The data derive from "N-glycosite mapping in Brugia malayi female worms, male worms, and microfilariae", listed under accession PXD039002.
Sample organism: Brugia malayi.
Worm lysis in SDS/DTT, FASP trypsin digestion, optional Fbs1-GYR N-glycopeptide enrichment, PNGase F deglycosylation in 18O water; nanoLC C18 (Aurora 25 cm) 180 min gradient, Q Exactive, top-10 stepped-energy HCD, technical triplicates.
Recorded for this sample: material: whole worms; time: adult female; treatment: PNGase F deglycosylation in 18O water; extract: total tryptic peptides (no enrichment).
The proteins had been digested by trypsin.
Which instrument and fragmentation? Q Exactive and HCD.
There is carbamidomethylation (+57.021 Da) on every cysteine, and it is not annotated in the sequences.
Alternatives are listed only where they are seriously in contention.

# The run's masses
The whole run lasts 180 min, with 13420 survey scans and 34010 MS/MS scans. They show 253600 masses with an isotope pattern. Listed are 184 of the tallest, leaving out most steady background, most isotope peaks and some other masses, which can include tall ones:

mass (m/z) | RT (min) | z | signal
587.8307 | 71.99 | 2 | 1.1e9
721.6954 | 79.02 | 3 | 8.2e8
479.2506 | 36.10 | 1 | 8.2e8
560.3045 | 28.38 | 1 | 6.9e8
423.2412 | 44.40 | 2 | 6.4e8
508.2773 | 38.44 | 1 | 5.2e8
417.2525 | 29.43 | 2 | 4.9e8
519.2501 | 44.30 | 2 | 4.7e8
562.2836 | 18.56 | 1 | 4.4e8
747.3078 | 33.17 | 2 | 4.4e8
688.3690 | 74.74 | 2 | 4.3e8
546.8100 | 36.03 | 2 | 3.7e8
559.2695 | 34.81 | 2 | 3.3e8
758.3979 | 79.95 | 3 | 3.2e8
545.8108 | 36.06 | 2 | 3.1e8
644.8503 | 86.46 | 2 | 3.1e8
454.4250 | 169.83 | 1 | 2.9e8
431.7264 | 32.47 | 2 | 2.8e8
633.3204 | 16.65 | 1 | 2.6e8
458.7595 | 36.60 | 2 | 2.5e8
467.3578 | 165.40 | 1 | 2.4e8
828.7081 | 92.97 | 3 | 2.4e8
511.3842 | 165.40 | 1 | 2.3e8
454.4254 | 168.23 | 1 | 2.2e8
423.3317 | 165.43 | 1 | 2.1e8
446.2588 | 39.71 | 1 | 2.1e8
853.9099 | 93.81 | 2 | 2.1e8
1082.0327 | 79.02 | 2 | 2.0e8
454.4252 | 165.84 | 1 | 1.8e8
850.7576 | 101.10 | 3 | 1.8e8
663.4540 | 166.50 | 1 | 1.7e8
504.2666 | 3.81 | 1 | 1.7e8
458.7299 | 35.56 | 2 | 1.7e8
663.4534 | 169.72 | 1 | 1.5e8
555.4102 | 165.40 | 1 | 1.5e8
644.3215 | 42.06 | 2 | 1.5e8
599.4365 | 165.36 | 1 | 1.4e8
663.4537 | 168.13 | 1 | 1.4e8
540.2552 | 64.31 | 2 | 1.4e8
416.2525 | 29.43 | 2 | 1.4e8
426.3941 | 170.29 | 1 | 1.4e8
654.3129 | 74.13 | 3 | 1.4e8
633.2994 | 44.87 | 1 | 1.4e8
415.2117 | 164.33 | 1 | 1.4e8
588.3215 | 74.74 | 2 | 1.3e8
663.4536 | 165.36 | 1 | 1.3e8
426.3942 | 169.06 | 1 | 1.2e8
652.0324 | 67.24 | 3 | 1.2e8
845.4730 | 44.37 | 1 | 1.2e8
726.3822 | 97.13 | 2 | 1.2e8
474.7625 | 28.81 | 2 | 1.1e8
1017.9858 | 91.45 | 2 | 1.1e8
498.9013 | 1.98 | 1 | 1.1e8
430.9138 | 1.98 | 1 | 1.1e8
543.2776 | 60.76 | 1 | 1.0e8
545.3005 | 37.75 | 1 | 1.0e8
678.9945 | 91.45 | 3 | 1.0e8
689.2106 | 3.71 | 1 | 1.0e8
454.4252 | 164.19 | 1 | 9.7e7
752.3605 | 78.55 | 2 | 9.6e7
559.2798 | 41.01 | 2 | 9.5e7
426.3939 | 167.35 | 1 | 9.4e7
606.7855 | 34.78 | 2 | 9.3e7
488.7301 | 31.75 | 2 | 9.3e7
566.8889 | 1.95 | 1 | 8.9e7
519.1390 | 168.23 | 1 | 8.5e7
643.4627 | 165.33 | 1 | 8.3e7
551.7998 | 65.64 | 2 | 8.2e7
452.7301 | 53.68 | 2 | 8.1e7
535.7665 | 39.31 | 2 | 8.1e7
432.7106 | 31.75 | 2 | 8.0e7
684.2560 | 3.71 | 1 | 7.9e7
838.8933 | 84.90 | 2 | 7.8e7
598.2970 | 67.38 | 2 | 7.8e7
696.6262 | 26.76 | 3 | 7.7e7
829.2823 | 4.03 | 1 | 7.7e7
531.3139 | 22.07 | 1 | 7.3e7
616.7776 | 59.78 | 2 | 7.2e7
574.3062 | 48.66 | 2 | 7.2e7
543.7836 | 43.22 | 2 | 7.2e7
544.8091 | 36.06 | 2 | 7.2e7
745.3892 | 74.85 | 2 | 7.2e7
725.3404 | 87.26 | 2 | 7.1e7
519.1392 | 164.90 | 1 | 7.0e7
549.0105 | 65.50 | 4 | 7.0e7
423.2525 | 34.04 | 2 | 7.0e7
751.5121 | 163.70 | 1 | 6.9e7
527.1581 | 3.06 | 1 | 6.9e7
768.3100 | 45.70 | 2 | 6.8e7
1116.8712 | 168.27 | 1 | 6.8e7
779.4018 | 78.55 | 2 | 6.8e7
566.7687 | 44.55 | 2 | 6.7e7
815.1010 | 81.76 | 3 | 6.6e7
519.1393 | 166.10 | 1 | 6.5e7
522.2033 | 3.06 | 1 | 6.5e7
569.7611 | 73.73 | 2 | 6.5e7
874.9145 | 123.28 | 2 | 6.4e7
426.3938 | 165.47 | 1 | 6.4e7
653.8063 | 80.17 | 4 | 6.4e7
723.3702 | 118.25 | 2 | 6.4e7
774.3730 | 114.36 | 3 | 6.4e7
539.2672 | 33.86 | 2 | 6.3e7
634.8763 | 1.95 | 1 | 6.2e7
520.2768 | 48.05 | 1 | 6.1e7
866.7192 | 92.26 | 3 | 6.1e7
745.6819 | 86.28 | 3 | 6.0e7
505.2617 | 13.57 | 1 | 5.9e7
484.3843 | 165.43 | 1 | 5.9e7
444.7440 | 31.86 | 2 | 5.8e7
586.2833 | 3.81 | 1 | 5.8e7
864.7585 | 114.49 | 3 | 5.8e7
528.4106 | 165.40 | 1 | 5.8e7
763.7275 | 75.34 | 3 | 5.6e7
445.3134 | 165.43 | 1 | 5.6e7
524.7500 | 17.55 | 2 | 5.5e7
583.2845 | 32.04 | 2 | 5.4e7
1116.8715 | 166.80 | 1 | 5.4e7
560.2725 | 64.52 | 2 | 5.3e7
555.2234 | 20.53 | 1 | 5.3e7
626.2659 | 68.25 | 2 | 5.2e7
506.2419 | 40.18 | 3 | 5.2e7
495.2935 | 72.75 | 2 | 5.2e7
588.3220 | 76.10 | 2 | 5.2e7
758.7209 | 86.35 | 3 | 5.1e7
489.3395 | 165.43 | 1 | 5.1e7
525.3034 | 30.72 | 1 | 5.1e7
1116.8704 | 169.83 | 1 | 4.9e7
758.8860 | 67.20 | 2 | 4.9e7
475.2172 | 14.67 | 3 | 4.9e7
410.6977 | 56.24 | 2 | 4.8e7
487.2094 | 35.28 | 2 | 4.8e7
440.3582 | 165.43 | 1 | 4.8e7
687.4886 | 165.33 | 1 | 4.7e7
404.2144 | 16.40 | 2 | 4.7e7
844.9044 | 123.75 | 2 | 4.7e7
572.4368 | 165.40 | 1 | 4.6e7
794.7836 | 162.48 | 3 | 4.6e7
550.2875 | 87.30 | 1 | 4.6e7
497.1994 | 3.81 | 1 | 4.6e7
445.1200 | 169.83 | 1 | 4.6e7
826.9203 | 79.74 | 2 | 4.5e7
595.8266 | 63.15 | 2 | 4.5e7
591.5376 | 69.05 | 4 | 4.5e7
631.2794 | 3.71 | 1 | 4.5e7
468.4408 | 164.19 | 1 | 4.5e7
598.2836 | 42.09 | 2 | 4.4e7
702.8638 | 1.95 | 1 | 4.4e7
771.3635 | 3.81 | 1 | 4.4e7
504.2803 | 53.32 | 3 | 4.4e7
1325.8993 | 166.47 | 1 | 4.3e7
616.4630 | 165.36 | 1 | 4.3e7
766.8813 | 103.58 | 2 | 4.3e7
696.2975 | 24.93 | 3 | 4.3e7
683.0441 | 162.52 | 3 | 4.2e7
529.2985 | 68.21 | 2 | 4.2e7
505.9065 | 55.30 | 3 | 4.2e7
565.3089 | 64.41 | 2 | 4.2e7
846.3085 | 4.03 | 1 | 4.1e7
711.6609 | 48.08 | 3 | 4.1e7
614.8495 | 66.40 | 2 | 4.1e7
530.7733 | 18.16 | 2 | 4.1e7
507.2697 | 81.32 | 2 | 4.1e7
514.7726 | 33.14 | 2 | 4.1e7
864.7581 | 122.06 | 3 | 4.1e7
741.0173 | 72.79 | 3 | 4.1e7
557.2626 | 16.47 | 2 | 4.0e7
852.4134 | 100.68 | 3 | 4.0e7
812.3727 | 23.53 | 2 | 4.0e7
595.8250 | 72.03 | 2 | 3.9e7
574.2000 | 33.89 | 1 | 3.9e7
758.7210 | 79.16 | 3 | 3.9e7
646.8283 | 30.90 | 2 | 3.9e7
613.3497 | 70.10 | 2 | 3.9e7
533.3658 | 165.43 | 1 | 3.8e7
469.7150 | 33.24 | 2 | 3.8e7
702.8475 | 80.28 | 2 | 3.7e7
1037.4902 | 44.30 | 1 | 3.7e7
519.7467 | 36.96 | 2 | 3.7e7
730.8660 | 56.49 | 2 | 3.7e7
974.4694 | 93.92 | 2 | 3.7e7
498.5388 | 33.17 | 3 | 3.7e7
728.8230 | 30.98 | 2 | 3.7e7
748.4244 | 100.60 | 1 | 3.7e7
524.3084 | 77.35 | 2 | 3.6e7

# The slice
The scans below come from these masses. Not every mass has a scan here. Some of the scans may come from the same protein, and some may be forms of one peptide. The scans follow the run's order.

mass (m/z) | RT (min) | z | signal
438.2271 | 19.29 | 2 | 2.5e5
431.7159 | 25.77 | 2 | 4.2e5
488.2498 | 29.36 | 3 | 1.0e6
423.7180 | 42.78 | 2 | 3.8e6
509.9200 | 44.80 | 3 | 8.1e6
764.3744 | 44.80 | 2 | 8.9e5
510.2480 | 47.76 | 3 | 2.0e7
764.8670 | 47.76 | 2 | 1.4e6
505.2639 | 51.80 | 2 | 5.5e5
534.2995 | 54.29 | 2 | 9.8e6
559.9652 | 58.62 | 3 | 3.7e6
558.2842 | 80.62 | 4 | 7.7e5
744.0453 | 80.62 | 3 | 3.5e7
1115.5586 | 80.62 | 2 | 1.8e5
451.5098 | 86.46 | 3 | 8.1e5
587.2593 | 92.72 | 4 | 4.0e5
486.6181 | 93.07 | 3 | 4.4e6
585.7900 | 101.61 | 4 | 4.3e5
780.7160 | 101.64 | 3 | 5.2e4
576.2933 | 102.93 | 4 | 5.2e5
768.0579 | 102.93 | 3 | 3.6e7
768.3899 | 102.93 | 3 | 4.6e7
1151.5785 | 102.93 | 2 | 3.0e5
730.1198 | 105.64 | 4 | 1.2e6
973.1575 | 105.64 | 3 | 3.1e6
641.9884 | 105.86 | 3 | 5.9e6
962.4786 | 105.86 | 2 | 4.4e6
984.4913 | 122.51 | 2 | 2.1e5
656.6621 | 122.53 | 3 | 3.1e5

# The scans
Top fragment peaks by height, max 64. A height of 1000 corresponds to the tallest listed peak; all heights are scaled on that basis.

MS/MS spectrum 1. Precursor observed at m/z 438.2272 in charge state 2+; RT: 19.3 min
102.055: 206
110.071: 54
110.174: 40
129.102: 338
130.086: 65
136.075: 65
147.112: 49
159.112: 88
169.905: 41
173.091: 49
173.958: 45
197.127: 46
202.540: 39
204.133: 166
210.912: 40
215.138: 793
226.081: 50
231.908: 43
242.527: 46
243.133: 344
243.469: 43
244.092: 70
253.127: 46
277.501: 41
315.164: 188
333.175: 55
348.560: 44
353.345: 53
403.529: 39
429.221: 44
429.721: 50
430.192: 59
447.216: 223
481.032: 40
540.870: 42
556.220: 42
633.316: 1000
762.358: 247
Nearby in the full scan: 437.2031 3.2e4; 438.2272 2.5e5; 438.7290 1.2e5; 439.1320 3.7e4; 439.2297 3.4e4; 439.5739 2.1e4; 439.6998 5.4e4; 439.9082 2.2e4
Leading candidate: LESVNEGK - 0.99
Source protein: Calponin-homology (CH) domain-containing protein (Bm7639, A0A4E9FH07)
Assignments:
633.316 → y6+
215.138 → a2+
243.133 → b2+
129.102 → y1-H2O+
762.358 → y7+
447.216 → y4+
102.055 → imm E
315.164 → y3-H2O+
204.133 → y2+
244.092 → internal NE
130.086 → y1-NH3+
430.192 → y4-NH3+
333.175 → y3+
226.081 → internal NE-H2O
147.112 → y1+
429.221 → precursor-H2O++

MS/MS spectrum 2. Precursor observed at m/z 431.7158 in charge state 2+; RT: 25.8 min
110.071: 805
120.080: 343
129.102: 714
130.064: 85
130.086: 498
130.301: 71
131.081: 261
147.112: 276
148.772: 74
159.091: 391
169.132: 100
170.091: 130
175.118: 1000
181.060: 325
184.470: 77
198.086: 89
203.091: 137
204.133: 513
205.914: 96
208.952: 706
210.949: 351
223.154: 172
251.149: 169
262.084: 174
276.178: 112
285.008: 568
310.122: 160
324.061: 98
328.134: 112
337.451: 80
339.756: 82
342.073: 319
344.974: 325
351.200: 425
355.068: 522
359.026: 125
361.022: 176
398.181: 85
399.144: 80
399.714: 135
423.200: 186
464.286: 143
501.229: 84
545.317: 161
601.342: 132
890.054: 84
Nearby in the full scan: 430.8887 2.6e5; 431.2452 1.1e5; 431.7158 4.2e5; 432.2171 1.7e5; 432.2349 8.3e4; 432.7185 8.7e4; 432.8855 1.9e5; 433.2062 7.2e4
Leading candidate: NM(+15.99)HIFGK - 0.99
Source protein: Cuticular glutathione peroxidase (P67877)
Assignments:
110.071 → imm H
129.102 → y1-H2O+
204.133 → y2+
130.086 → y1-NH3+
351.200 → y3+
120.080 → imm F
147.112 → y1+
423.200 → precursor-NH3++
262.084 → b2+
464.286 → y4+
399.714 → precursor-CH4SO++
601.342 → y5+
198.086 → b2-CH4SO+
398.181 → internal M(+15.99)HI
399.144 → b3+

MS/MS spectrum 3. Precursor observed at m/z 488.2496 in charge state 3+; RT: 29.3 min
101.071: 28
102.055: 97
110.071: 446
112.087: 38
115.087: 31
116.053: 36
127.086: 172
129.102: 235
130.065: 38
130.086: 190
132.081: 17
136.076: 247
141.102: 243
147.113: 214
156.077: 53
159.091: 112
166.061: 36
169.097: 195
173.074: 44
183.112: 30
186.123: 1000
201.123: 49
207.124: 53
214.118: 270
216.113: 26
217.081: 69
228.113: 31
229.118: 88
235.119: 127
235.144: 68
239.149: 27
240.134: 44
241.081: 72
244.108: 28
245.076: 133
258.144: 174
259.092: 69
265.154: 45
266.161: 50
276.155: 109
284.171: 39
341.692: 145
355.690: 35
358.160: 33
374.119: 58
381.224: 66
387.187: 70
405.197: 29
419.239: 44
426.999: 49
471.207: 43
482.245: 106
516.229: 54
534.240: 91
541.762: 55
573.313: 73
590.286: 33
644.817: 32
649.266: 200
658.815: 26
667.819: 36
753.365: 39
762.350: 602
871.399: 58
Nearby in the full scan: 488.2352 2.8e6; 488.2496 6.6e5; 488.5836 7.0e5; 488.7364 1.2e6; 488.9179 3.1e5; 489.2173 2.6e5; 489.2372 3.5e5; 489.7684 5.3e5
Leading candidate: YVRPGHGWEPHK - 0.99
Source protein: Cuticular glutathione peroxidase (P67877)
Assignments:
110.071 → imm H
136.076 → imm Y
129.102 → y1-H2O+
147.113 → y1+
130.086 → y1-NH3+
159.091 → imm W
482.245 → precursor-H2O+++
102.055 → imm E
573.313 → b5+
235.144 → a2+
381.224 → y3+
541.762 → b9++
266.161 → y2-H2O+
419.239 → b3+
284.171 → y2+
753.365 → y6+
112.087 → imm R-NH3
355.690 → b6++
590.286 → b10++
658.815 → b11++
Apparently also in the isolation window: NVIDEEEK (2+), giving b2+ 214.118, y2+ 276.155, y3+ 405.197, y4+ 534.240, y5+ 649.266, y6+ 762.350

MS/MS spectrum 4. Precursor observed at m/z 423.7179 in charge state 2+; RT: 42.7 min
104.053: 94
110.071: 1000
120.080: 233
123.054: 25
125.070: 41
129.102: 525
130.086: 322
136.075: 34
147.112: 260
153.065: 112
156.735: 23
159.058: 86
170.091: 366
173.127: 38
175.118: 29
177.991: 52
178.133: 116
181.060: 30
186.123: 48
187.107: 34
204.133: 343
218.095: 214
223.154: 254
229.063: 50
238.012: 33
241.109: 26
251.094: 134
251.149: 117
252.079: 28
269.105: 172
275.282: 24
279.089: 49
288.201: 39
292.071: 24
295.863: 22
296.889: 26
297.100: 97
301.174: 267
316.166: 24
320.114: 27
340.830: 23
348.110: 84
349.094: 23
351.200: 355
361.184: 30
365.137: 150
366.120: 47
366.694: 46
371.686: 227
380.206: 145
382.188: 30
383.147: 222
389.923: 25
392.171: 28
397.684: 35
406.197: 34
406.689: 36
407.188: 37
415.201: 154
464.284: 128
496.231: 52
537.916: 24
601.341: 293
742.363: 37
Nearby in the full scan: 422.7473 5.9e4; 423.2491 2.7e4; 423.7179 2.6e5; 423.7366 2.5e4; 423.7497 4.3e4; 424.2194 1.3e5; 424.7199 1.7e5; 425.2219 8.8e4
Against scan 2, the neutral mass is about 16.00 Da lighter. The peaks in common include that scan's y1+, y2+, y3+, y4+ and y5+. Shifted by that mass: scan 2's b3+ to 383.147.
Leading candidate: NMHIFGK - 0.99
Source protein: Cuticular glutathione peroxidase (P67877)
Assignments:
110.071 → imm H
129.102 → y1-H2O+
351.200 → y3+
204.133 → y2+
130.086 → y1-NH3+
601.341 → y5+
301.174 → y5++
147.112 → y1+
223.154 → internal HI-CO
120.080 → imm F
383.147 → b3+
218.095 → a2+
269.105 → internal MH
415.201 → precursor-NH3++
365.137 → b3-H2O+
464.284 → y4+
251.149 → internal HI
104.053 → imm M
496.231 → b4+
229.063 → b2-NH3+
186.123 → y2-H2O+
366.120 → b3-NH3+
366.694 → y6++
187.107 → y2-NH3+
382.188 → internal MHI
241.109 → internal MH-CO

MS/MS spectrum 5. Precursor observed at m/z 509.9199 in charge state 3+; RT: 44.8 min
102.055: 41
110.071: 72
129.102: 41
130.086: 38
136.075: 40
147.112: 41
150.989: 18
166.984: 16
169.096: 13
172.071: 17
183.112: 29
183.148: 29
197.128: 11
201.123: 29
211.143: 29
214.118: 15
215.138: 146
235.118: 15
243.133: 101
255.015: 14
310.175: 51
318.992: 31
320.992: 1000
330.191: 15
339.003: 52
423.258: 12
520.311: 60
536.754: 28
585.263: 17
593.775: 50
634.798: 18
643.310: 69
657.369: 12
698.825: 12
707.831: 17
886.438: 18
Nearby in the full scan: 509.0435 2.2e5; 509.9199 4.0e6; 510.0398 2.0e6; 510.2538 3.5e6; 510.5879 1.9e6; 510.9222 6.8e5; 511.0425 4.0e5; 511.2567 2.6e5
Leading candidate: LEVNGENDHPLYK - 0.99
Source protein: Cuticular glutathione peroxidase (P67877)
Assignments:
215.138 → a2+
243.133 → b2+
110.071 → imm H
643.310 → y11++
520.311 → y4+
310.175 → y2+
593.775 → y10++
102.055 → imm E
129.102 → y1-H2O+
147.112 → y1+
136.075 → imm Y
130.086 → y1-NH3+
536.754 → y9++
886.438 → y7+
634.798 → y11-NH3++
707.831 → y12++
585.263 → y10-NH3++
423.258 → y3+
698.825 → y12-H2O++
657.369 → y5+

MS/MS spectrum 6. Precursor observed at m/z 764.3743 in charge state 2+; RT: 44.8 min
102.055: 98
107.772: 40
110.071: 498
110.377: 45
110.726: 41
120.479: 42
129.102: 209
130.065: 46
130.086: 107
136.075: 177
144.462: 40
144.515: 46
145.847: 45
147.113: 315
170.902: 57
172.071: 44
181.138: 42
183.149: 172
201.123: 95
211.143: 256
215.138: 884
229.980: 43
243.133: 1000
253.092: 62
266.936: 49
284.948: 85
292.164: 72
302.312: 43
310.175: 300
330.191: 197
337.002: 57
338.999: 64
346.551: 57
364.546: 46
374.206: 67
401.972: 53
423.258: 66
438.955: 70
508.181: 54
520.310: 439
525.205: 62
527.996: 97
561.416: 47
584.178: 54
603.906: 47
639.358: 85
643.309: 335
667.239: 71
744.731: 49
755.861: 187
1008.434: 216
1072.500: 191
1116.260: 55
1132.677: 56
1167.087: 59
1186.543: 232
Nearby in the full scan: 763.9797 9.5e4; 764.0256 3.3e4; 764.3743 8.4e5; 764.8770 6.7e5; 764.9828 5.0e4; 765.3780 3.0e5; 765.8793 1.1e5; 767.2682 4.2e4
Same neutral mass as scan 5, at another charge and at about the same time. The peaks in common include scan 5's b2+, y1+, y2+, y3+, y4+ and y11++.
Leading candidate: LEVNGENDHPLYK - 0.99
Source protein: Cuticular glutathione peroxidase (P67877)
Assignments:
243.133 → b2+
215.138 → a2+
110.071 → imm H
520.310 → y4+
643.309 → y11++
147.113 → y1+
310.175 → y2+
211.143 → internal PL
1186.543 → y10+
1008.434 → b9+
129.102 → y1-H2O+
1072.500 → y9+
755.861 → precursor-NH3++
136.075 → imm Y
183.149 → internal PL-CO
130.086 → y1-NH3+
102.055 → imm E
292.164 → y2-H2O+
374.206 → internal PLY
423.258 → y3+
253.092 → internal DH
172.071 → internal NG

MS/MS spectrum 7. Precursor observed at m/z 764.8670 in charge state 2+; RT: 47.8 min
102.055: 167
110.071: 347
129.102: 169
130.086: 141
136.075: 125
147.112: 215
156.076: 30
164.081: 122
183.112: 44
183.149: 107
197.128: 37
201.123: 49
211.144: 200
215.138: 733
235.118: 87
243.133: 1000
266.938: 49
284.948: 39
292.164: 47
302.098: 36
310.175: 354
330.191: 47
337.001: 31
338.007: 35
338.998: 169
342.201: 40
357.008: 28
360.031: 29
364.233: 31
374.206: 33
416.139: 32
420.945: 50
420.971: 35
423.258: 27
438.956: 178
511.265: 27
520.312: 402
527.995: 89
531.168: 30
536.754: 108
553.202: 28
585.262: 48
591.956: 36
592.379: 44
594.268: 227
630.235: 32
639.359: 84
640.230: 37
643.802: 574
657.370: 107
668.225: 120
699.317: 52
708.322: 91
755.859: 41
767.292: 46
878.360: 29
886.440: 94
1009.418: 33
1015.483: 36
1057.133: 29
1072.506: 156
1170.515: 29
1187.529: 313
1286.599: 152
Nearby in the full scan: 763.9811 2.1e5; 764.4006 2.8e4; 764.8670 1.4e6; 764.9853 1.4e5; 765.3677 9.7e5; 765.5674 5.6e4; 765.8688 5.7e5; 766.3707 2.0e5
Against scan 5, this peptide measures about 0.98 Da heavier. The peaks in common include scan 5's b2+, y1+, y2+, y3+, y4+, y5+, y7+ and y9++. Moved by the same mass, divided by the ion's charge: scan 5's y10++ to 594.268, y11++ to 643.802, y12++ to 708.322.
Leading candidate: LEVN(+0.98)GENDHPLYK - 0.99
Source protein: Cuticular glutathione peroxidase (P67877)
Assignments:
243.133 → b2+
215.138 → a2+
643.802 → y11++
520.312 → y4+
310.175 → y2+
110.071 → imm H
1187.529 → y10+
594.268 → y10++
147.112 → y1+
211.144 → internal PL
129.102 → y1-H2O+
102.055 → imm E
1072.506 → y9+
1286.599 → y11+
130.086 → y1-NH3+
136.075 → imm Y
536.754 → y9++
657.370 → y5+
183.149 → internal PL-CO
886.440 → y7+
708.322 → y12++
235.118 → internal HP
699.317 → y12-H2O++
585.262 → y10-H2O++
292.164 → y2-H2O+
755.859 → precursor-H2O++
342.201 → b3+
1015.483 → y8+
302.098 → internal N(+0.98)GE
374.206 → internal PLY
1009.418 → b9+
416.139 → internal N(+0.98)GEN
423.258 → y3+
511.265 → internal HPLY

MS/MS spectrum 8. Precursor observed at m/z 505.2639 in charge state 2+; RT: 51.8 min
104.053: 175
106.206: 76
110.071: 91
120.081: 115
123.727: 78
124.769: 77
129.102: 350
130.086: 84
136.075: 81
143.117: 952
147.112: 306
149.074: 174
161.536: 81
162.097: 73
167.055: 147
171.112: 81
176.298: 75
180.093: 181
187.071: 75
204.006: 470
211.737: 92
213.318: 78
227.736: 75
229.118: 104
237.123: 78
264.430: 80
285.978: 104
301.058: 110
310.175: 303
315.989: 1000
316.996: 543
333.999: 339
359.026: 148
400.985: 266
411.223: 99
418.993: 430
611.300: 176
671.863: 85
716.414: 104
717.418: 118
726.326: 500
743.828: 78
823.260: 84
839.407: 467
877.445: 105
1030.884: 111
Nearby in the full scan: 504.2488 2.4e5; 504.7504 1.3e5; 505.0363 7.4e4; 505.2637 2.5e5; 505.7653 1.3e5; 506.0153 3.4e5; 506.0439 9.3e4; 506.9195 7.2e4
Leading candidate: GLIDAETYK - 0.99
Source protein: Calponin-homology (CH) domain-containing protein (Bm7639, A0A4E9FH07)
Assignments:
143.117 → a2+
726.326 → y6+
839.407 → y7+
129.102 → y1-H2O+
147.112 → y1+
310.175 → y2+
611.300 → y5+
411.223 → y3+
130.086 → y1-NH3+
171.112 → b2+
136.075 → imm Y

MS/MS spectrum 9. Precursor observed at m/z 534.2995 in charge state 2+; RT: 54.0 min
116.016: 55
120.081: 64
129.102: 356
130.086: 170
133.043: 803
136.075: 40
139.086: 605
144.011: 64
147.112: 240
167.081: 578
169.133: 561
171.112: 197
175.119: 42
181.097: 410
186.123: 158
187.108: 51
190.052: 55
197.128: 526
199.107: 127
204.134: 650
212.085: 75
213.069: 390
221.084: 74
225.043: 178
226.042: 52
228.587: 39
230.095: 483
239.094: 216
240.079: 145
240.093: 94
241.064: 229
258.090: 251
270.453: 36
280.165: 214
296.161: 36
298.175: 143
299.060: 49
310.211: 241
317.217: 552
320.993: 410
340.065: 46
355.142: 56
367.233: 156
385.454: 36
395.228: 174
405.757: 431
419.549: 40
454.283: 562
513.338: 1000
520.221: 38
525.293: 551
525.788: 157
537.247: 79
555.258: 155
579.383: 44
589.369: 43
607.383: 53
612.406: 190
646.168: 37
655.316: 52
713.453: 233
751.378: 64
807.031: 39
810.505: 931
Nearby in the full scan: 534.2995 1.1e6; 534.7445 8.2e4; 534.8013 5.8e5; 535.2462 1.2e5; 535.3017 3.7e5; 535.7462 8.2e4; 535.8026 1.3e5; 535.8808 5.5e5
Leading candidate: CPPTVPVIGK - 0.99
Source protein: Cuticular glutathione peroxidase (P67877)
Assignments:
513.338 → y5+
810.505 → y8+
133.043 → a1+
204.134 → y2+
454.283 → y9++
169.133 → internal VP-CO
317.217 → y3+
525.293 → precursor-H2O++
197.128 → internal VP
230.095 → a2+
405.757 → y8++
181.097 → internal PT-H2O
129.102 → y1-H2O+
258.090 → b2+
310.211 → internal PVI
147.112 → y1+
713.453 → y7+
280.165 → internal PTV-H2O
171.112 → internal IG
612.406 → y6+
395.228 → internal PPTV
130.086 → y1-NH3+
186.123 → y2-H2O+
525.788 → precursor-NH3++
367.233 → internal PVIG
555.258 → b5+
240.079 → b2-H2O+
298.175 → internal PTV
199.107 → internal PT
537.247 → b5-H2O+
751.378 → b7+
355.142 → b3+
607.383 → internal PTVPVI
187.108 → y2-NH3+
296.161 → internal PPT

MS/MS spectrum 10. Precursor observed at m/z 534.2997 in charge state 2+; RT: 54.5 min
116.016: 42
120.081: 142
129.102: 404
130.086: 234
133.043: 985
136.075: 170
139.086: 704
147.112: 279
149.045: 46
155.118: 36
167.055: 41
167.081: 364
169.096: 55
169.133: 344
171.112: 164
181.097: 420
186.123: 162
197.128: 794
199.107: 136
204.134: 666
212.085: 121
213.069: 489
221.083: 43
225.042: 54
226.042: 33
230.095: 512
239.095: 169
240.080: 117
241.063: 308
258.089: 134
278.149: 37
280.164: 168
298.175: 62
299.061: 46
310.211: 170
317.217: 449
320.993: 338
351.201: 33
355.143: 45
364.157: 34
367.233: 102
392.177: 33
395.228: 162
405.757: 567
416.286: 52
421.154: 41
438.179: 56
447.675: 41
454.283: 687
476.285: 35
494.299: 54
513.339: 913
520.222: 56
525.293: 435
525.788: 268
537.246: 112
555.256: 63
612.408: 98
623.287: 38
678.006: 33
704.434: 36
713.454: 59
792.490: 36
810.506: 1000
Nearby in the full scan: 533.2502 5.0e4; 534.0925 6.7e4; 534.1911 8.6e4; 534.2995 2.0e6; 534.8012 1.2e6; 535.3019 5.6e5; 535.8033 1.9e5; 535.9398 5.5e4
Same precursor as scan 9. The peaks in common include scan 9's y2+, y3+, y5+, y6+, y7+, y8+, y8++ and y9++.
Leading candidate: CPPTVPVIGK - 0.99
Source protein: Cuticular glutathione peroxidase (P67877)
Assignments:
810.506 → y8+
133.043 → a1+
513.339 → y5+
197.128 → internal VP
454.283 → y9++
204.134 → y2+
405.757 → y8++
230.095 → a2+
317.217 → y3+
525.293 → precursor-H2O++
181.097 → internal PT-H2O
129.102 → y1-H2O+
169.133 → internal VP-CO
147.112 → y1+
525.788 → precursor-NH3++
130.086 → y1-NH3+
310.211 → internal PVI
280.164 → internal PTV-H2O
171.112 → internal IG
186.123 → y2-H2O+
395.228 → internal PPTV
199.107 → internal PT
258.089 → b2+
240.080 → b2-H2O+
537.246 → b5-H2O+
367.233 → internal PVIG
612.408 → y6+
555.256 → b5+
298.175 → internal PTV
713.454 → y7+
438.179 → b4-H2O+
494.299 → internal PTVPV
416.286 → y4+
355.143 → b3+
792.490 → y8-H2O+

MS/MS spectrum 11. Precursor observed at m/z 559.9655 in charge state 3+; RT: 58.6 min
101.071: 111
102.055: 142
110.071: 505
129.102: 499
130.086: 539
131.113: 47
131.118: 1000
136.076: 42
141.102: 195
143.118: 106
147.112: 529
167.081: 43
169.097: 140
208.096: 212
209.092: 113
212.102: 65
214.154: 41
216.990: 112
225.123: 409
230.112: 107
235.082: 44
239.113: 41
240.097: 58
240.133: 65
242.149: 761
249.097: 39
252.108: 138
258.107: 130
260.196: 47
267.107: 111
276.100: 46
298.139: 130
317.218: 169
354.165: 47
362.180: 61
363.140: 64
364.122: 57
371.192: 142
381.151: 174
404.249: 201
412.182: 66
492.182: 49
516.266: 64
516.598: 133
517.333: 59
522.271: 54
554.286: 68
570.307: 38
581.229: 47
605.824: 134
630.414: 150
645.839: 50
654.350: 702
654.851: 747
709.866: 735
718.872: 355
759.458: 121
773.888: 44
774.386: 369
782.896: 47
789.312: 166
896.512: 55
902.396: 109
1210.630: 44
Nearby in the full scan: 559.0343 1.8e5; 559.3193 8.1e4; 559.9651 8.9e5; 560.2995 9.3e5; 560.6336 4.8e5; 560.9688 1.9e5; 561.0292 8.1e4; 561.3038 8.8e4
Leading candidate: LQEPAENHELLSGLK - 0.99
Source protein: Cuticular glutathione peroxidase (P67877)
Assignments:
242.149 → b2+
654.851 → y12++ isotope
709.866 → y13-H2O++
654.350 → y12++
130.086 → y1-NH3+
147.112 → y1+
110.071 → imm H
129.102 → y1-H2O+
225.123 → b2-NH3+
774.386 → y14-NH3++
718.872 → y13++
404.249 → y4+
141.102 → internal PA-CO
381.151 → internal ENH
317.218 → y3+
630.414 → y6+
371.192 → b3+
102.055 → imm E
169.097 → internal PA
252.108 → internal NH
605.824 → y11++
298.139 → internal EPA
258.107 → internal QE
759.458 → y7+
267.107 → internal HE
101.071 → imm Q
902.396 → b8-NH3+
230.112 → internal QE-CO
554.286 → precursor-NH3+++
412.182 → internal PAEN
363.140 → internal ENH-H2O
517.333 → y5+
240.097 → internal QE-H2O
896.512 → y8+
522.271 → y14+++
645.839 → y12-NH3++
354.165 → b3-NH3+
260.196 → y2+
782.896 → y14++
1210.630 → y11+
773.888 → y14-H2O++
239.113 → internal HE-CO
214.154 → a2+
249.097 → internal HE-H2O
570.307 → y10++

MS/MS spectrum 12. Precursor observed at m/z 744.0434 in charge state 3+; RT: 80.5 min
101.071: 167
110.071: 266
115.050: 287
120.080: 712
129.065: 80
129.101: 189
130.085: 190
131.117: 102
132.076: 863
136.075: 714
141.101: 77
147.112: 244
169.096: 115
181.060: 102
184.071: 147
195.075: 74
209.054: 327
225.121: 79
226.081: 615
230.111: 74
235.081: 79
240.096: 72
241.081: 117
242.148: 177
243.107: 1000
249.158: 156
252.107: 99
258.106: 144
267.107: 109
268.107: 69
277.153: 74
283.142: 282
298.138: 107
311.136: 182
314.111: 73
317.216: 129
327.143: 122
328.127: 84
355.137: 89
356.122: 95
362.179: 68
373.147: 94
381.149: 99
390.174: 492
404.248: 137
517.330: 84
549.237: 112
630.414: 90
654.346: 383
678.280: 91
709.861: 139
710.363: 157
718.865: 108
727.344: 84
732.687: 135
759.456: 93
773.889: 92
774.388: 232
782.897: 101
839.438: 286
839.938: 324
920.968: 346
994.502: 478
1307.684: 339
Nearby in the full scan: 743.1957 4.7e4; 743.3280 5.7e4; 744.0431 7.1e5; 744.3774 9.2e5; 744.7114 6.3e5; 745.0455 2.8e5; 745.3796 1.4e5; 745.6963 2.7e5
Relative to scan 11, the neutral mass is about 552.23 Da heavier. The peaks in common include that scan's y3+, y4+, y5+, y6+, y7+, y12++, y13++ and y14++.
Leading candidate: NQFYLQEPAENHELLSGLK - 0.99
Source protein: Cuticular glutathione peroxidase (P67877)
Assignments:
243.107 → b2+
136.075 → imm Y
120.080 → imm F
226.081 → b2-NH3+
390.174 → b3+
994.502 → y17++
654.346 → y12++
920.968 → y16++
1307.684 → y12+
839.938 → y15++ isotope
839.438 → y15++
283.142 → internal FY-CO
110.071 → imm H
147.112 → y1+
774.388 → y14-NH3++
130.085 → y1-NH3+
129.101 → y1-H2O+
311.136 → internal FY
242.148 → internal LQ
101.071 → imm Q
710.363 → y13-H2O++ isotope
249.158 → internal YL-CO
258.106 → internal QE
709.861 → y13-H2O++
404.248 → y4+
317.216 → y3+
169.096 → internal PA
549.237 → internal PAENH
267.107 → internal HE
718.865 → y13++
298.138 → internal EPA
782.897 → y14++
252.107 → internal NH
381.149 → internal ENH
373.147 → b3-NH3+
759.456 → y7+
773.889 → y14-H2O++
678.280 → internal PAENHE
630.414 → y6+
517.330 → y5+
141.101 → internal PA-CO
277.153 → internal YL
230.111 → internal QE-CO
240.096 → internal QE-H2O
362.179 → a3+

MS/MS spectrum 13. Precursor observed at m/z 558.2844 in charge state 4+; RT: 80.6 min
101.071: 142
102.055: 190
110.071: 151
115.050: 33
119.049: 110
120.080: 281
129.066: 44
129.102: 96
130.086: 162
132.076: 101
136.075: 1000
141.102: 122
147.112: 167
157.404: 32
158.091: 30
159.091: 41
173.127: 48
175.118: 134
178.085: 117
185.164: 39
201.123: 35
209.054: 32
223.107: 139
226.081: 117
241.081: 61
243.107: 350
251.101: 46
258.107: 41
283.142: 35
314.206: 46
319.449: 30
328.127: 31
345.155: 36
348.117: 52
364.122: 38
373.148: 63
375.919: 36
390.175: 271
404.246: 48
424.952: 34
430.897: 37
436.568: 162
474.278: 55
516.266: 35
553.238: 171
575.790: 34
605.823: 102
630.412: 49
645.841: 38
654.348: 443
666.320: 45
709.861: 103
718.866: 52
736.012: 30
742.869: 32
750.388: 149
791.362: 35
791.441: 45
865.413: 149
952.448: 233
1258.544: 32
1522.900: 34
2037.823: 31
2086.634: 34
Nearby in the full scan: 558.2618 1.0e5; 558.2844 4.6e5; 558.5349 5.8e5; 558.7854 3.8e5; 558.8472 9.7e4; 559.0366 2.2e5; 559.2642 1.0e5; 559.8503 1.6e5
The same neutral mass as scan 12, in a different charge state and at about the same time. Shared peaks include that scan's b2+, b3+, y1+, y4+, y6+, y12++ and y13++.
Leading candidate: NQFYLQEPAENHELLSGLK - 0.99
Source protein: Cuticular glutathione peroxidase (P67877)
Assignments:
136.075 → imm Y
654.348 → y12++
243.107 → b2+
120.080 → imm F
390.175 → b3+
102.055 → imm E
553.238 → b4+
147.112 → y1+
130.086 → y1-NH3+
436.568 → y12+++
110.071 → imm H
101.071 → imm Q
226.081 → b2-NH3+
709.861 → y13-H2O++
605.823 → y11++
129.102 → y1-H2O+
373.148 → b3-NH3+
718.866 → y13++
630.412 → y6+
404.246 → y4+
173.127 → internal LS-CO
314.206 → internal LLS
666.320 → b5+
258.107 → internal QE
645.841 → y12-NH3++
201.123 → internal LS

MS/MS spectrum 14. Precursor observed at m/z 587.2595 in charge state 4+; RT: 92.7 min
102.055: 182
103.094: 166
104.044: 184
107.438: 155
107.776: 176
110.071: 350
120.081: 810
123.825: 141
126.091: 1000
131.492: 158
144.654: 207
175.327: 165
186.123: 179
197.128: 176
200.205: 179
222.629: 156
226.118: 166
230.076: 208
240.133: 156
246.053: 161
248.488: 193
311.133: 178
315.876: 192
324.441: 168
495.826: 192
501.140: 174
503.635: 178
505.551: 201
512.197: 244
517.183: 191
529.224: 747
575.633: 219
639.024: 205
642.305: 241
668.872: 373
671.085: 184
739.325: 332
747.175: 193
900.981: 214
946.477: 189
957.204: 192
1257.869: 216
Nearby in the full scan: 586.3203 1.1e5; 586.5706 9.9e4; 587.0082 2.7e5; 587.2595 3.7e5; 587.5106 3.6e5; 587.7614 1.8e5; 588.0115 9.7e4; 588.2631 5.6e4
Leading candidate: no confident match

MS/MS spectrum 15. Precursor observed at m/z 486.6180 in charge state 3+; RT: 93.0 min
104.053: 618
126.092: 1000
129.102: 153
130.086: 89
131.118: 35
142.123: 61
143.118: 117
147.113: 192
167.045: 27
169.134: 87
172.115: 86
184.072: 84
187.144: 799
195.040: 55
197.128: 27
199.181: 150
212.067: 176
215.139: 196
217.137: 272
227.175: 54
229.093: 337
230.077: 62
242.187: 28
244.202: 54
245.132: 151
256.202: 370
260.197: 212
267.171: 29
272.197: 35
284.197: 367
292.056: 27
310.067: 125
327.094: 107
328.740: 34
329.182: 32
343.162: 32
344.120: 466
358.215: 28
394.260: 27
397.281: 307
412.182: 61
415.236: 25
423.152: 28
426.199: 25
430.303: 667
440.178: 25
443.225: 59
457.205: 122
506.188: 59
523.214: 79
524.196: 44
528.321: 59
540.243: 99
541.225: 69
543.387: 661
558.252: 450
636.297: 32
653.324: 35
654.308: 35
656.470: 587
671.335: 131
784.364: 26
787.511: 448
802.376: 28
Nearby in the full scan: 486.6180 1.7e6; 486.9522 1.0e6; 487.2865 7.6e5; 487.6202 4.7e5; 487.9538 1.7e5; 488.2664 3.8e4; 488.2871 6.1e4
Leading candidate: no reliable match

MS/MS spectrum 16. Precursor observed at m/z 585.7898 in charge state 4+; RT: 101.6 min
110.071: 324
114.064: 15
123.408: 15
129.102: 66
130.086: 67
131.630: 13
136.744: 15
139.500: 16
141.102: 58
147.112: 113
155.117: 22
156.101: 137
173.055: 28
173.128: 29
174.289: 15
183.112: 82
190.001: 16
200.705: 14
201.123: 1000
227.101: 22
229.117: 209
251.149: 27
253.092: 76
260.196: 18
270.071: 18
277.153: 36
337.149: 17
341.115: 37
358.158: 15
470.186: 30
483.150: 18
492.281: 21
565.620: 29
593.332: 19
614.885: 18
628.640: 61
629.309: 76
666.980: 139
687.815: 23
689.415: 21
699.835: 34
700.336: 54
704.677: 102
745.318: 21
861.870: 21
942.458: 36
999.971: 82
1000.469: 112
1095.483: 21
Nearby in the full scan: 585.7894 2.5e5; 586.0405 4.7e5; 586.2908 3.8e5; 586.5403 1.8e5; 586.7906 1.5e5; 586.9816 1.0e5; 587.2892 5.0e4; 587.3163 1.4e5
Leading candidate: DIIDGDSLLHDLESSHTMTIK - 0.90
Source protein: Calponin-homology (CH) domain-containing protein (Bm7639, A0A4E9FH07)
Assignments:
201.123 → a2+
110.071 → imm H
229.117 → b2+
666.980 → y18+++
147.112 → y1+
1000.469 → y18++ isotope
704.677 → y19+++
999.971 → y18++
253.092 → internal HD
130.086 → y1-NH3+
129.102 → y1-H2O+
628.640 → y17+++
700.336 → y12++ isotope
942.458 → y17++
699.835 → y12++
173.055 → internal DG
251.149 → internal LH
492.281 → y4+
593.332 → y5+
260.196 → y2+
358.158 → internal DLE

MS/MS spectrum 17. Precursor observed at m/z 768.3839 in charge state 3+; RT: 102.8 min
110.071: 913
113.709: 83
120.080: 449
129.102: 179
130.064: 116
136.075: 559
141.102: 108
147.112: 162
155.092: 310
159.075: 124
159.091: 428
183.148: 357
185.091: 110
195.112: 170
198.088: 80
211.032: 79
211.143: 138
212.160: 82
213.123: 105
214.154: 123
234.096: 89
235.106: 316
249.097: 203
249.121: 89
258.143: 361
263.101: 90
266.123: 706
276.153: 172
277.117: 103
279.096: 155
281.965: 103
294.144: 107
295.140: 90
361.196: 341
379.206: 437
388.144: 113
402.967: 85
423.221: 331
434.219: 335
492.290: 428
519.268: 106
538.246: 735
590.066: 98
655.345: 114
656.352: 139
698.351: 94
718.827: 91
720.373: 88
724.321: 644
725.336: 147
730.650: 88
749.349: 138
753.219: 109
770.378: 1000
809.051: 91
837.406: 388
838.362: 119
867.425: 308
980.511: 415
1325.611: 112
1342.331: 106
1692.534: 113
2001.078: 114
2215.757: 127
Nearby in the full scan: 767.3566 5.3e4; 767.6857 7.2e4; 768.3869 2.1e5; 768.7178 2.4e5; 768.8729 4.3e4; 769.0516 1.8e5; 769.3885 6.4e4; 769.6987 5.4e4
Leading candidate: HQLIYDPIGTNDVIWN(+0.98)FEK - 0.99
Source protein: Cuticular glutathione peroxidase (P67877)
Assignments:
770.378 → b6+
110.071 → imm H
538.246 → y4+
266.123 → b2+
724.321 → y5+
136.075 → imm Y
120.080 → imm F
379.206 → b3+
492.290 → b4+
159.091 → imm W
980.511 → b8+
837.406 → y6+
258.143 → y2-H2O+
183.148 → internal PI-CO
361.196 → b3-H2O+
434.219 → b7++
423.221 → y3+
235.106 → internal N(+0.98)F-CO
867.425 → b7+
249.097 → b2-NH3+
129.102 → y1-H2O+
276.153 → y2+
147.112 → y1+
279.096 → internal YD
211.143 → internal PI
159.075 → internal GT
130.064 → y2-NH3++
655.345 → b5+
388.144 → internal GTND
519.268 → b9++
277.117 → internal FE
263.101 → internal N(+0.98)F
249.121 → internal FE-CO

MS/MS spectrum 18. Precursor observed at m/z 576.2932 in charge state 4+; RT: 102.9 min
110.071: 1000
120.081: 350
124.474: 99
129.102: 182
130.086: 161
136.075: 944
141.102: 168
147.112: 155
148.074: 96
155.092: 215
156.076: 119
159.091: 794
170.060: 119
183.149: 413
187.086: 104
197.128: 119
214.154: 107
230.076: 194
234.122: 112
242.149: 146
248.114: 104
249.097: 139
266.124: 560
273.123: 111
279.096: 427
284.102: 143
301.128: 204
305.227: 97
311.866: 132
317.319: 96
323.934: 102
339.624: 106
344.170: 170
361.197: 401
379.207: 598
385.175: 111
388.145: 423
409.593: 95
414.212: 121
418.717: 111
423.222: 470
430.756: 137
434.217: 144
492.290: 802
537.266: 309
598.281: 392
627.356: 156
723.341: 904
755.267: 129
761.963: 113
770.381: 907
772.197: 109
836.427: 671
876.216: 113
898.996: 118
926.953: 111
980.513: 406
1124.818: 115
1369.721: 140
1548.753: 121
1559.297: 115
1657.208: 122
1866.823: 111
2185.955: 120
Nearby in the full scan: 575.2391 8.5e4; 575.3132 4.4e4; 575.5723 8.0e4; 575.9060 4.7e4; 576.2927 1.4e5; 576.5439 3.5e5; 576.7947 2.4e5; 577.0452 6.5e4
Against scan 17, the neutral mass is about 0.99 Da lighter. Shared peaks include that scan's b2+, b3+, b4+, b6+, b7++, b8+, y1+ and y3+. Moved by the same mass: scan 17's y4+ to 537.266, y5+ to 723.341, y6+ to 836.427.
Leading candidate: HQLIYDPIGTNDVIWNFEK - 0.99
Source protein: Cuticular glutathione peroxidase (P67877)
Assignments:
110.071 → imm H
136.075 → imm Y
770.381 → b6+
723.341 → y5+
492.290 → b4+
159.091 → imm W
836.427 → y6+
379.207 → b3+
266.124 → b2+
423.222 → y3+
279.096 → internal YD
388.145 → internal GTND
980.513 → b8+
361.197 → b3-H2O+
598.281 → internal PIGTND
120.081 → imm F
537.266 → y4+
301.128 → internal WN
230.076 → internal ND
129.102 → y1-H2O+
130.086 → y1-NH3+
147.112 → y1+
242.149 → internal QL
434.217 → b7++
249.097 → b2-NH3+
414.212 → internal IWN
418.717 → y6++
214.154 → internal QL-CO
248.114 → b2-H2O+

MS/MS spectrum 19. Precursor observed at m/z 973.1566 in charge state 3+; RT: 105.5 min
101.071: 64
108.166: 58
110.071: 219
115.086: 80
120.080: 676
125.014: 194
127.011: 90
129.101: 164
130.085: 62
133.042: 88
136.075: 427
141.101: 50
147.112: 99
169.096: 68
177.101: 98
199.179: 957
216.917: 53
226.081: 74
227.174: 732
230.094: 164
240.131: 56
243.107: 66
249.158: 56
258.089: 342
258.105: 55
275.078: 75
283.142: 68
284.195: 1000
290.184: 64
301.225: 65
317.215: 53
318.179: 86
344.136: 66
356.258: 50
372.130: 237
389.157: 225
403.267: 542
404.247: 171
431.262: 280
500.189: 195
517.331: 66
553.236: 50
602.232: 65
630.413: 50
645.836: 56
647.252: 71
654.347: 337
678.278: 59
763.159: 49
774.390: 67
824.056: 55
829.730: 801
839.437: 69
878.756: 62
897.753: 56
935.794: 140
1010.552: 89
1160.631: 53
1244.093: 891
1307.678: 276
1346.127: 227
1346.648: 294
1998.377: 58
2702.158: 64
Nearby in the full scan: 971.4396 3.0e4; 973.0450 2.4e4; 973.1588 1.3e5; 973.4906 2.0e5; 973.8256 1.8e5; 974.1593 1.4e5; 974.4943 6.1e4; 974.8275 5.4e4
Against scan 13, this peptide measures about 687.34 Da heavier. Shared peaks include scan 13's y1+, y4+, y6+ and y12++.
Leading candidate: ILGFPCNQFYLQEPAENHELLSGLK - 0.90
Source protein: Cuticular glutathione peroxidase (P67877)
Assignments:
284.195 → b3+
199.179 → a2+
1244.093 → y21++
227.174 → b2+
120.080 → imm F
403.267 → a4+
136.075 → imm Y
258.089 → internal PC
654.347 → y12++
431.262 → b4+
1307.678 → y12+
372.130 → internal PCN
1346.127 → y23++
110.071 → imm H
500.189 → internal PCNQ
404.247 → y4+
129.101 → y1-H2O+
230.094 → internal PC-CO
147.112 → y1+
1010.552 → y9+
133.042 → imm C(cam)
318.179 → internal LGF
275.078 → internal CN
647.252 → internal PCNQF
839.437 → y15++
169.096 → internal PA
774.390 → y14-NH3++
243.107 → internal NQ
517.331 → y5+
101.071 → imm Q
130.085 → y1-NH3+
878.756 → y22+++
678.278 → internal PAENHE
645.836 → y12-NH3++
258.105 → internal QE
317.215 → y3+
553.236 → internal NQFY
141.101 → internal PA-CO
630.413 → y6+

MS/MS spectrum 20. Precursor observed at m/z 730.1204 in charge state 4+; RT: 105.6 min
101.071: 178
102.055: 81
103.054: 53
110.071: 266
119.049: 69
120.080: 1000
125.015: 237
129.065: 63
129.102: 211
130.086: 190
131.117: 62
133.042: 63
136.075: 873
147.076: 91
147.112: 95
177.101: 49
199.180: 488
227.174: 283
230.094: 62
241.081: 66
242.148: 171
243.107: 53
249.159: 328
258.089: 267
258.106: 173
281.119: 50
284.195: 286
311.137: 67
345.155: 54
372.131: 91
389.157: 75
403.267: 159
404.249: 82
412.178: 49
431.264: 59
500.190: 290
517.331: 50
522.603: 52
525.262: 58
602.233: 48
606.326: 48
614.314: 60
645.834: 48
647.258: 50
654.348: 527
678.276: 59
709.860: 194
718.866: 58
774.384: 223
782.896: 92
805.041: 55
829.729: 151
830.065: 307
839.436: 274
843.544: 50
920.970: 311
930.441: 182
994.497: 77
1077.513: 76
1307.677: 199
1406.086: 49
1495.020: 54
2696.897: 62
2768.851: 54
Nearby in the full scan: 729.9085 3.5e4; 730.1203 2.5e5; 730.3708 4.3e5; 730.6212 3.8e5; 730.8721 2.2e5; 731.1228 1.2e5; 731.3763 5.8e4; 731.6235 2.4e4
Same neutral mass as scan 19, in a different charge state and at about the same time. Shared peaks include that scan's b3+, b4+, y1+, y4+, y5+, y12+, y12++ and y15++.
Leading candidate: ILGFPCNQFYLQEPAENHELLSGLK - 0.99
Source protein: Cuticular glutathione peroxidase (P67877)
Assignments:
120.080 → imm F
136.075 → imm Y
654.348 → y12++
199.180 → a2+
920.970 → y16++
830.065 → y21+++ isotope
500.190 → internal PCNQ
284.195 → b3+
227.174 → b2+
839.436 → y15++
258.089 → internal PC
110.071 → imm H
774.384 → y14-NH3++
129.102 → y1-H2O+
1307.677 → y12+
709.860 → y13-H2O++
130.086 → y1-NH3+
930.441 → b8+
101.071 → imm Q
258.106 → internal QE
242.148 → internal LQ
403.267 → a4+
829.729 → y21+++
147.112 → y1+
782.896 → y14++
372.131 → internal PCN
404.249 → y4+
102.055 → imm E
994.497 → y17++
1077.513 → b9+
311.137 → internal FY
133.042 → imm C(cam)
230.094 → internal PC-CO
614.314 → y16+++
431.264 → b4+
678.276 → internal PAENHE
718.866 → y13++
243.107 → internal NQ
647.258 → internal PCNQF
517.331 → y5+
412.178 → internal PAEN
645.834 → y12-NH3++

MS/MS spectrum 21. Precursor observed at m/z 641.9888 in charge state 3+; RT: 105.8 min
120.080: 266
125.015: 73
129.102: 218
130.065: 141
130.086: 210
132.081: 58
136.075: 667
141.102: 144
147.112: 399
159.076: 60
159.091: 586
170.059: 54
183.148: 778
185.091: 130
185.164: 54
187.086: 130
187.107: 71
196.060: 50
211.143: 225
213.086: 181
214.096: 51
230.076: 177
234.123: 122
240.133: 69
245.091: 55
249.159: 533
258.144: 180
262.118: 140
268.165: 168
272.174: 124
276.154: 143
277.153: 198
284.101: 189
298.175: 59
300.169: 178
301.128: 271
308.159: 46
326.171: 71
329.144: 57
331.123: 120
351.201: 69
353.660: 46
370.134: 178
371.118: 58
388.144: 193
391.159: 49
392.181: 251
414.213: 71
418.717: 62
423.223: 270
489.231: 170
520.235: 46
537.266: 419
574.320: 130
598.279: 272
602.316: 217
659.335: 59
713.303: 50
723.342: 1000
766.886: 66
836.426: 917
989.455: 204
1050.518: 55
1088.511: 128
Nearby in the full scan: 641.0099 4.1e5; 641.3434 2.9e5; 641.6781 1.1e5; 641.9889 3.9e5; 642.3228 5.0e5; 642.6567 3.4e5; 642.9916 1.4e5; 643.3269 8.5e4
Against scan 18, the neutral mass is about 378.20 Da lighter. Recurring here: scan 18's y1+, y3+, y4+, y5+, y6+ and y6++. Moved by the same mass: that scan's b6+ to 392.181 (b3+ here), b8+ to 602.316 (b5+ here).
Leading candidate: IYDPIGTNDVIWNFEK - 0.99
Source protein: Cuticular glutathione peroxidase (P67877)
Assignments:
723.342 → y5+
836.426 → y6+
183.148 → internal PI-CO
136.075 → imm Y
159.091 → imm W
249.159 → a2+
537.266 → y4+
147.112 → y1+
598.279 → internal PIGTND
301.128 → internal WN
423.223 → y3+
120.080 → imm F
392.181 → b3+
211.143 → internal PI
129.102 → y1-H2O+
602.316 → b5+
130.086 → y1-NH3+
989.455 → b9+
277.153 → b2+
388.144 → internal GTND
213.086 → internal DP
258.144 → y2-H2O+
300.169 → internal IW
230.076 → internal ND
489.231 → b4+
268.165 → internal PIG
276.154 → y2+
262.118 → internal NF
574.320 → a5+
185.091 → internal DP-CO
1088.511 → b10+
272.174 → internal IW-CO
234.123 → internal NF-CO
331.123 → internal TND
326.171 → internal DPI
414.213 → internal IWN
766.886 → y13++
418.717 → y6++
159.076 → internal GT
659.335 → b6+
329.144 → internal NDV
1050.518 → y8+
391.159 → internal NFE
353.660 → y5-NH3++
520.235 → y4-NH3+

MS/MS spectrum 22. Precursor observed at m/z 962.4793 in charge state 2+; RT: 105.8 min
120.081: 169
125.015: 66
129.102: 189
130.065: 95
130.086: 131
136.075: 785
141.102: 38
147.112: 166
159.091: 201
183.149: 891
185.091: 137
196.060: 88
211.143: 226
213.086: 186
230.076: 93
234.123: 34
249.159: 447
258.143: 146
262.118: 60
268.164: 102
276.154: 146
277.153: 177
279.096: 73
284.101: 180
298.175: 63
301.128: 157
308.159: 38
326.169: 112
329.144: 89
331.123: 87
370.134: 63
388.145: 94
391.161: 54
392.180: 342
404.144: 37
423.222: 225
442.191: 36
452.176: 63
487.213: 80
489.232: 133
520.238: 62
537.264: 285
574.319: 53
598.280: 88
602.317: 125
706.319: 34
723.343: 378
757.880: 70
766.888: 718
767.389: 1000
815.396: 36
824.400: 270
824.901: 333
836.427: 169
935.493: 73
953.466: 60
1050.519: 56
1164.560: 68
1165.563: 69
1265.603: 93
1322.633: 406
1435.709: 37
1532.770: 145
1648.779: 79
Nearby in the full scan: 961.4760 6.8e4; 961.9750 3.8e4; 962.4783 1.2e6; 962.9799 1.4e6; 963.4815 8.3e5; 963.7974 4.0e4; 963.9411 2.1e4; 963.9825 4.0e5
The same neutral mass as scan 21, in a different charge state and at about the same time. Shared peaks include scan 21's y1+, y2+, y3+, y4+, y5+, y6+, y8+ and y13++.
Leading candidate: IYDPIGTNDVIWNFEK - 0.99
Source protein: Cuticular glutathione peroxidase (P67877)
Assignments:
767.389 → y13++ isotope
183.149 → internal PI-CO
136.075 → imm Y
766.888 → y13++
249.159 → a2+
1322.633 → y11+
723.343 → y5+
392.180 → b3+
824.901 → y14++ isotope
537.264 → y4+
824.400 → y14++
211.143 → internal PI
423.222 → y3+
159.091 → imm W
129.102 → y1-H2O+
213.086 → internal DP
277.153 → b2+
836.427 → y6+
120.081 → imm F
147.112 → y1+
301.128 → internal WN
276.154 → y2+
258.143 → y2-H2O+
1532.770 → y13+
185.091 → internal DP-CO
489.232 → b4+
130.086 → y1-NH3+
602.317 → b5+
326.169 → internal DPI
268.164 → internal PIG
388.145 → internal GTND
1265.603 → y10+
230.076 → internal ND
329.144 → internal NDV
598.280 → internal PIGTND
331.123 → internal TND
1648.779 → b14+
935.493 → y7+
279.096 → internal YD
757.880 → y13-H2O++
1165.563 → y9+ isotope
1164.560 → y9+
520.238 → y4-NH3+
262.118 → internal NF
953.466 → precursor-H2O++
1050.519 → y8+
391.161 → internal NFE
574.319 → a5+
1435.709 → y12+
815.396 → y14-H2O++
234.123 → internal NF-CO
706.319 → y5-NH3+

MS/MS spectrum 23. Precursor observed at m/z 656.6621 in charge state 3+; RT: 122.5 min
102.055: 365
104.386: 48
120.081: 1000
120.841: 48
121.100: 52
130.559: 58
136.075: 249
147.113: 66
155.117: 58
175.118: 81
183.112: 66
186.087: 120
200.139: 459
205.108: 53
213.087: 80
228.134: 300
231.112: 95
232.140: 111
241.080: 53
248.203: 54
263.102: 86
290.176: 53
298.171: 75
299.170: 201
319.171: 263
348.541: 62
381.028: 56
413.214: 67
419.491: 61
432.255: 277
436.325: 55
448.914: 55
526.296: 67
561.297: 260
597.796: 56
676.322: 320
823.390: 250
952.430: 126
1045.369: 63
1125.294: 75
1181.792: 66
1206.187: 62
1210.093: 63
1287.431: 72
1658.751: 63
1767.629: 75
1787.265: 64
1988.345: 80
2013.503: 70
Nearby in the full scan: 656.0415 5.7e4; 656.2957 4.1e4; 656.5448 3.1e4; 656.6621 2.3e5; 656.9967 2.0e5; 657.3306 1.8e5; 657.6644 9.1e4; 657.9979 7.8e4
Leading candidate: NLANILFTEEFDEISGR - 0.99
Source protein: Calponin-homology (CH) domain-containing protein (Bm7639, A0A4E9FH07)
Assignments:
120.081 → imm F
200.139 → a2+
102.055 → imm E
676.322 → y6+
228.134 → b2+
432.255 → y4+
319.171 → y3+
561.297 → y5+
823.390 → y7+
299.170 → b3+
952.430 → y8+
186.087 → internal AN
232.140 → y2+
263.102 → internal FD
175.118 → y1+
526.296 → b5+
413.214 → b4+

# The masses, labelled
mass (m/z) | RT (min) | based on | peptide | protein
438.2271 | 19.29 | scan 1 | LESVNEGK | Calponin-homology (CH) domain-containing protein (A0A4E9FH07)
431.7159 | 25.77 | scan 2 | NM(+15.99)HIFGK | Cuticular glutathione peroxidase (P67877)
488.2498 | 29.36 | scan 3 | YVRPGHGWEPHK | Cuticular glutathione peroxidase (P67877)
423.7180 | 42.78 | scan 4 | NMHIFGK | Cuticular glutathione peroxidase (P67877)
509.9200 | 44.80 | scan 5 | LEVNGENDHPLYK | Cuticular glutathione peroxidase (P67877)
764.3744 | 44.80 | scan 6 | LEVNGENDHPLYK | Cuticular glutathione peroxidase (P67877)
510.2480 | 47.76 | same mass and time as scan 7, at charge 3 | LEVN(+0.98)GENDHPLYK | Cuticular glutathione peroxidase (P67877)
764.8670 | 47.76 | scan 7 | LEVN(+0.98)GENDHPLYK | Cuticular glutathione peroxidase (P67877)
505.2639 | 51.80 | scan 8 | GLIDAETYK | Calponin-homology (CH) domain-containing protein (A0A4E9FH07)
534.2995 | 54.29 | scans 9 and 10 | CPPTVPVIGK | Cuticular glutathione peroxidase (P67877)
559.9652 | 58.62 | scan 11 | LQEPAENHELLSGLK | Cuticular glutathione peroxidase (P67877)
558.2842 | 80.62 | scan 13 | NQFYLQEPAENHELLSGLK | Cuticular glutathione peroxidase (P67877)
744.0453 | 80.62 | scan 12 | NQFYLQEPAENHELLSGLK | Cuticular glutathione peroxidase (P67877)
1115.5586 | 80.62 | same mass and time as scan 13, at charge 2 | NQFYLQEPAENHELLSGLK | Cuticular glutathione peroxidase (P67877)
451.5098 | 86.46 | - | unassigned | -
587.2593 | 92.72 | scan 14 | unassigned | -
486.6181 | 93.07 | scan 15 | unassigned | -
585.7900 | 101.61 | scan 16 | DIIDGDSLLHDLESSHTMTIK | Calponin-homology (CH) domain-containing protein (A0A4E9FH07)
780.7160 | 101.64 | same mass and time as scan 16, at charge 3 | DIIDGDSLLHDLESSHTMTIK | Calponin-homology (CH) domain-containing protein (A0A4E9FH07)
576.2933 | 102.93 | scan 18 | HQLIYDPIGTNDVIWNFEK | Cuticular glutathione peroxidase (P67877)
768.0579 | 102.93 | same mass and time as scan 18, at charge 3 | HQLIYDPIGTNDVIWNFEK | Cuticular glutathione peroxidase (P67877)
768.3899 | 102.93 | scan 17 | HQLIYDPIGTNDVIWN(+0.98)FEK | Cuticular glutathione peroxidase (P67877)
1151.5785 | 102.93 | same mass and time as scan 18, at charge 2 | HQLIYDPIGTNDVIWNFEK | Cuticular glutathione peroxidase (P67877)
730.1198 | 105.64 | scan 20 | ILGFPCNQFYLQEPAENHELLSGLK | Cuticular glutathione peroxidase (P67877)
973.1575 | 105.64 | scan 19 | ILGFPCNQFYLQEPAENHELLSGLK | Cuticular glutathione peroxidase (P67877)
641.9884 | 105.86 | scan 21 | IYDPIGTNDVIWNFEK | Cuticular glutathione peroxidase (P67877)
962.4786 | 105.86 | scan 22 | IYDPIGTNDVIWNFEK | Cuticular glutathione peroxidase (P67877)
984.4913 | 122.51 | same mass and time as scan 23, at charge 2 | NLANILFTEEFDEISGR | Calponin-homology (CH) domain-containing protein (A0A4E9FH07)
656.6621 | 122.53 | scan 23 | NLANILFTEEFDEISGR | Calponin-homology (CH) domain-containing protein (A0A4E9FH07)

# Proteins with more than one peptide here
- Scans 1, 8, 16 and 23: 4 peptides of Calponin-homology (CH) domain-containing protein (Bm7639, A0A4E9FH07). These scans cover residues 3190-3198, 3318-3334, 3353-3373 and 3436-3443 of its 3649 residues.
- Scans 2, 3, 4, 5, 6, 7, 9, 10, 11, 12, 13, 17, 18, 19, 20, 21 and 22: 9 peptides of Cuticular glutathione peroxidase (P67877). These scans cover residues 97-153, 159-168 and 170-188 of its 223 residues.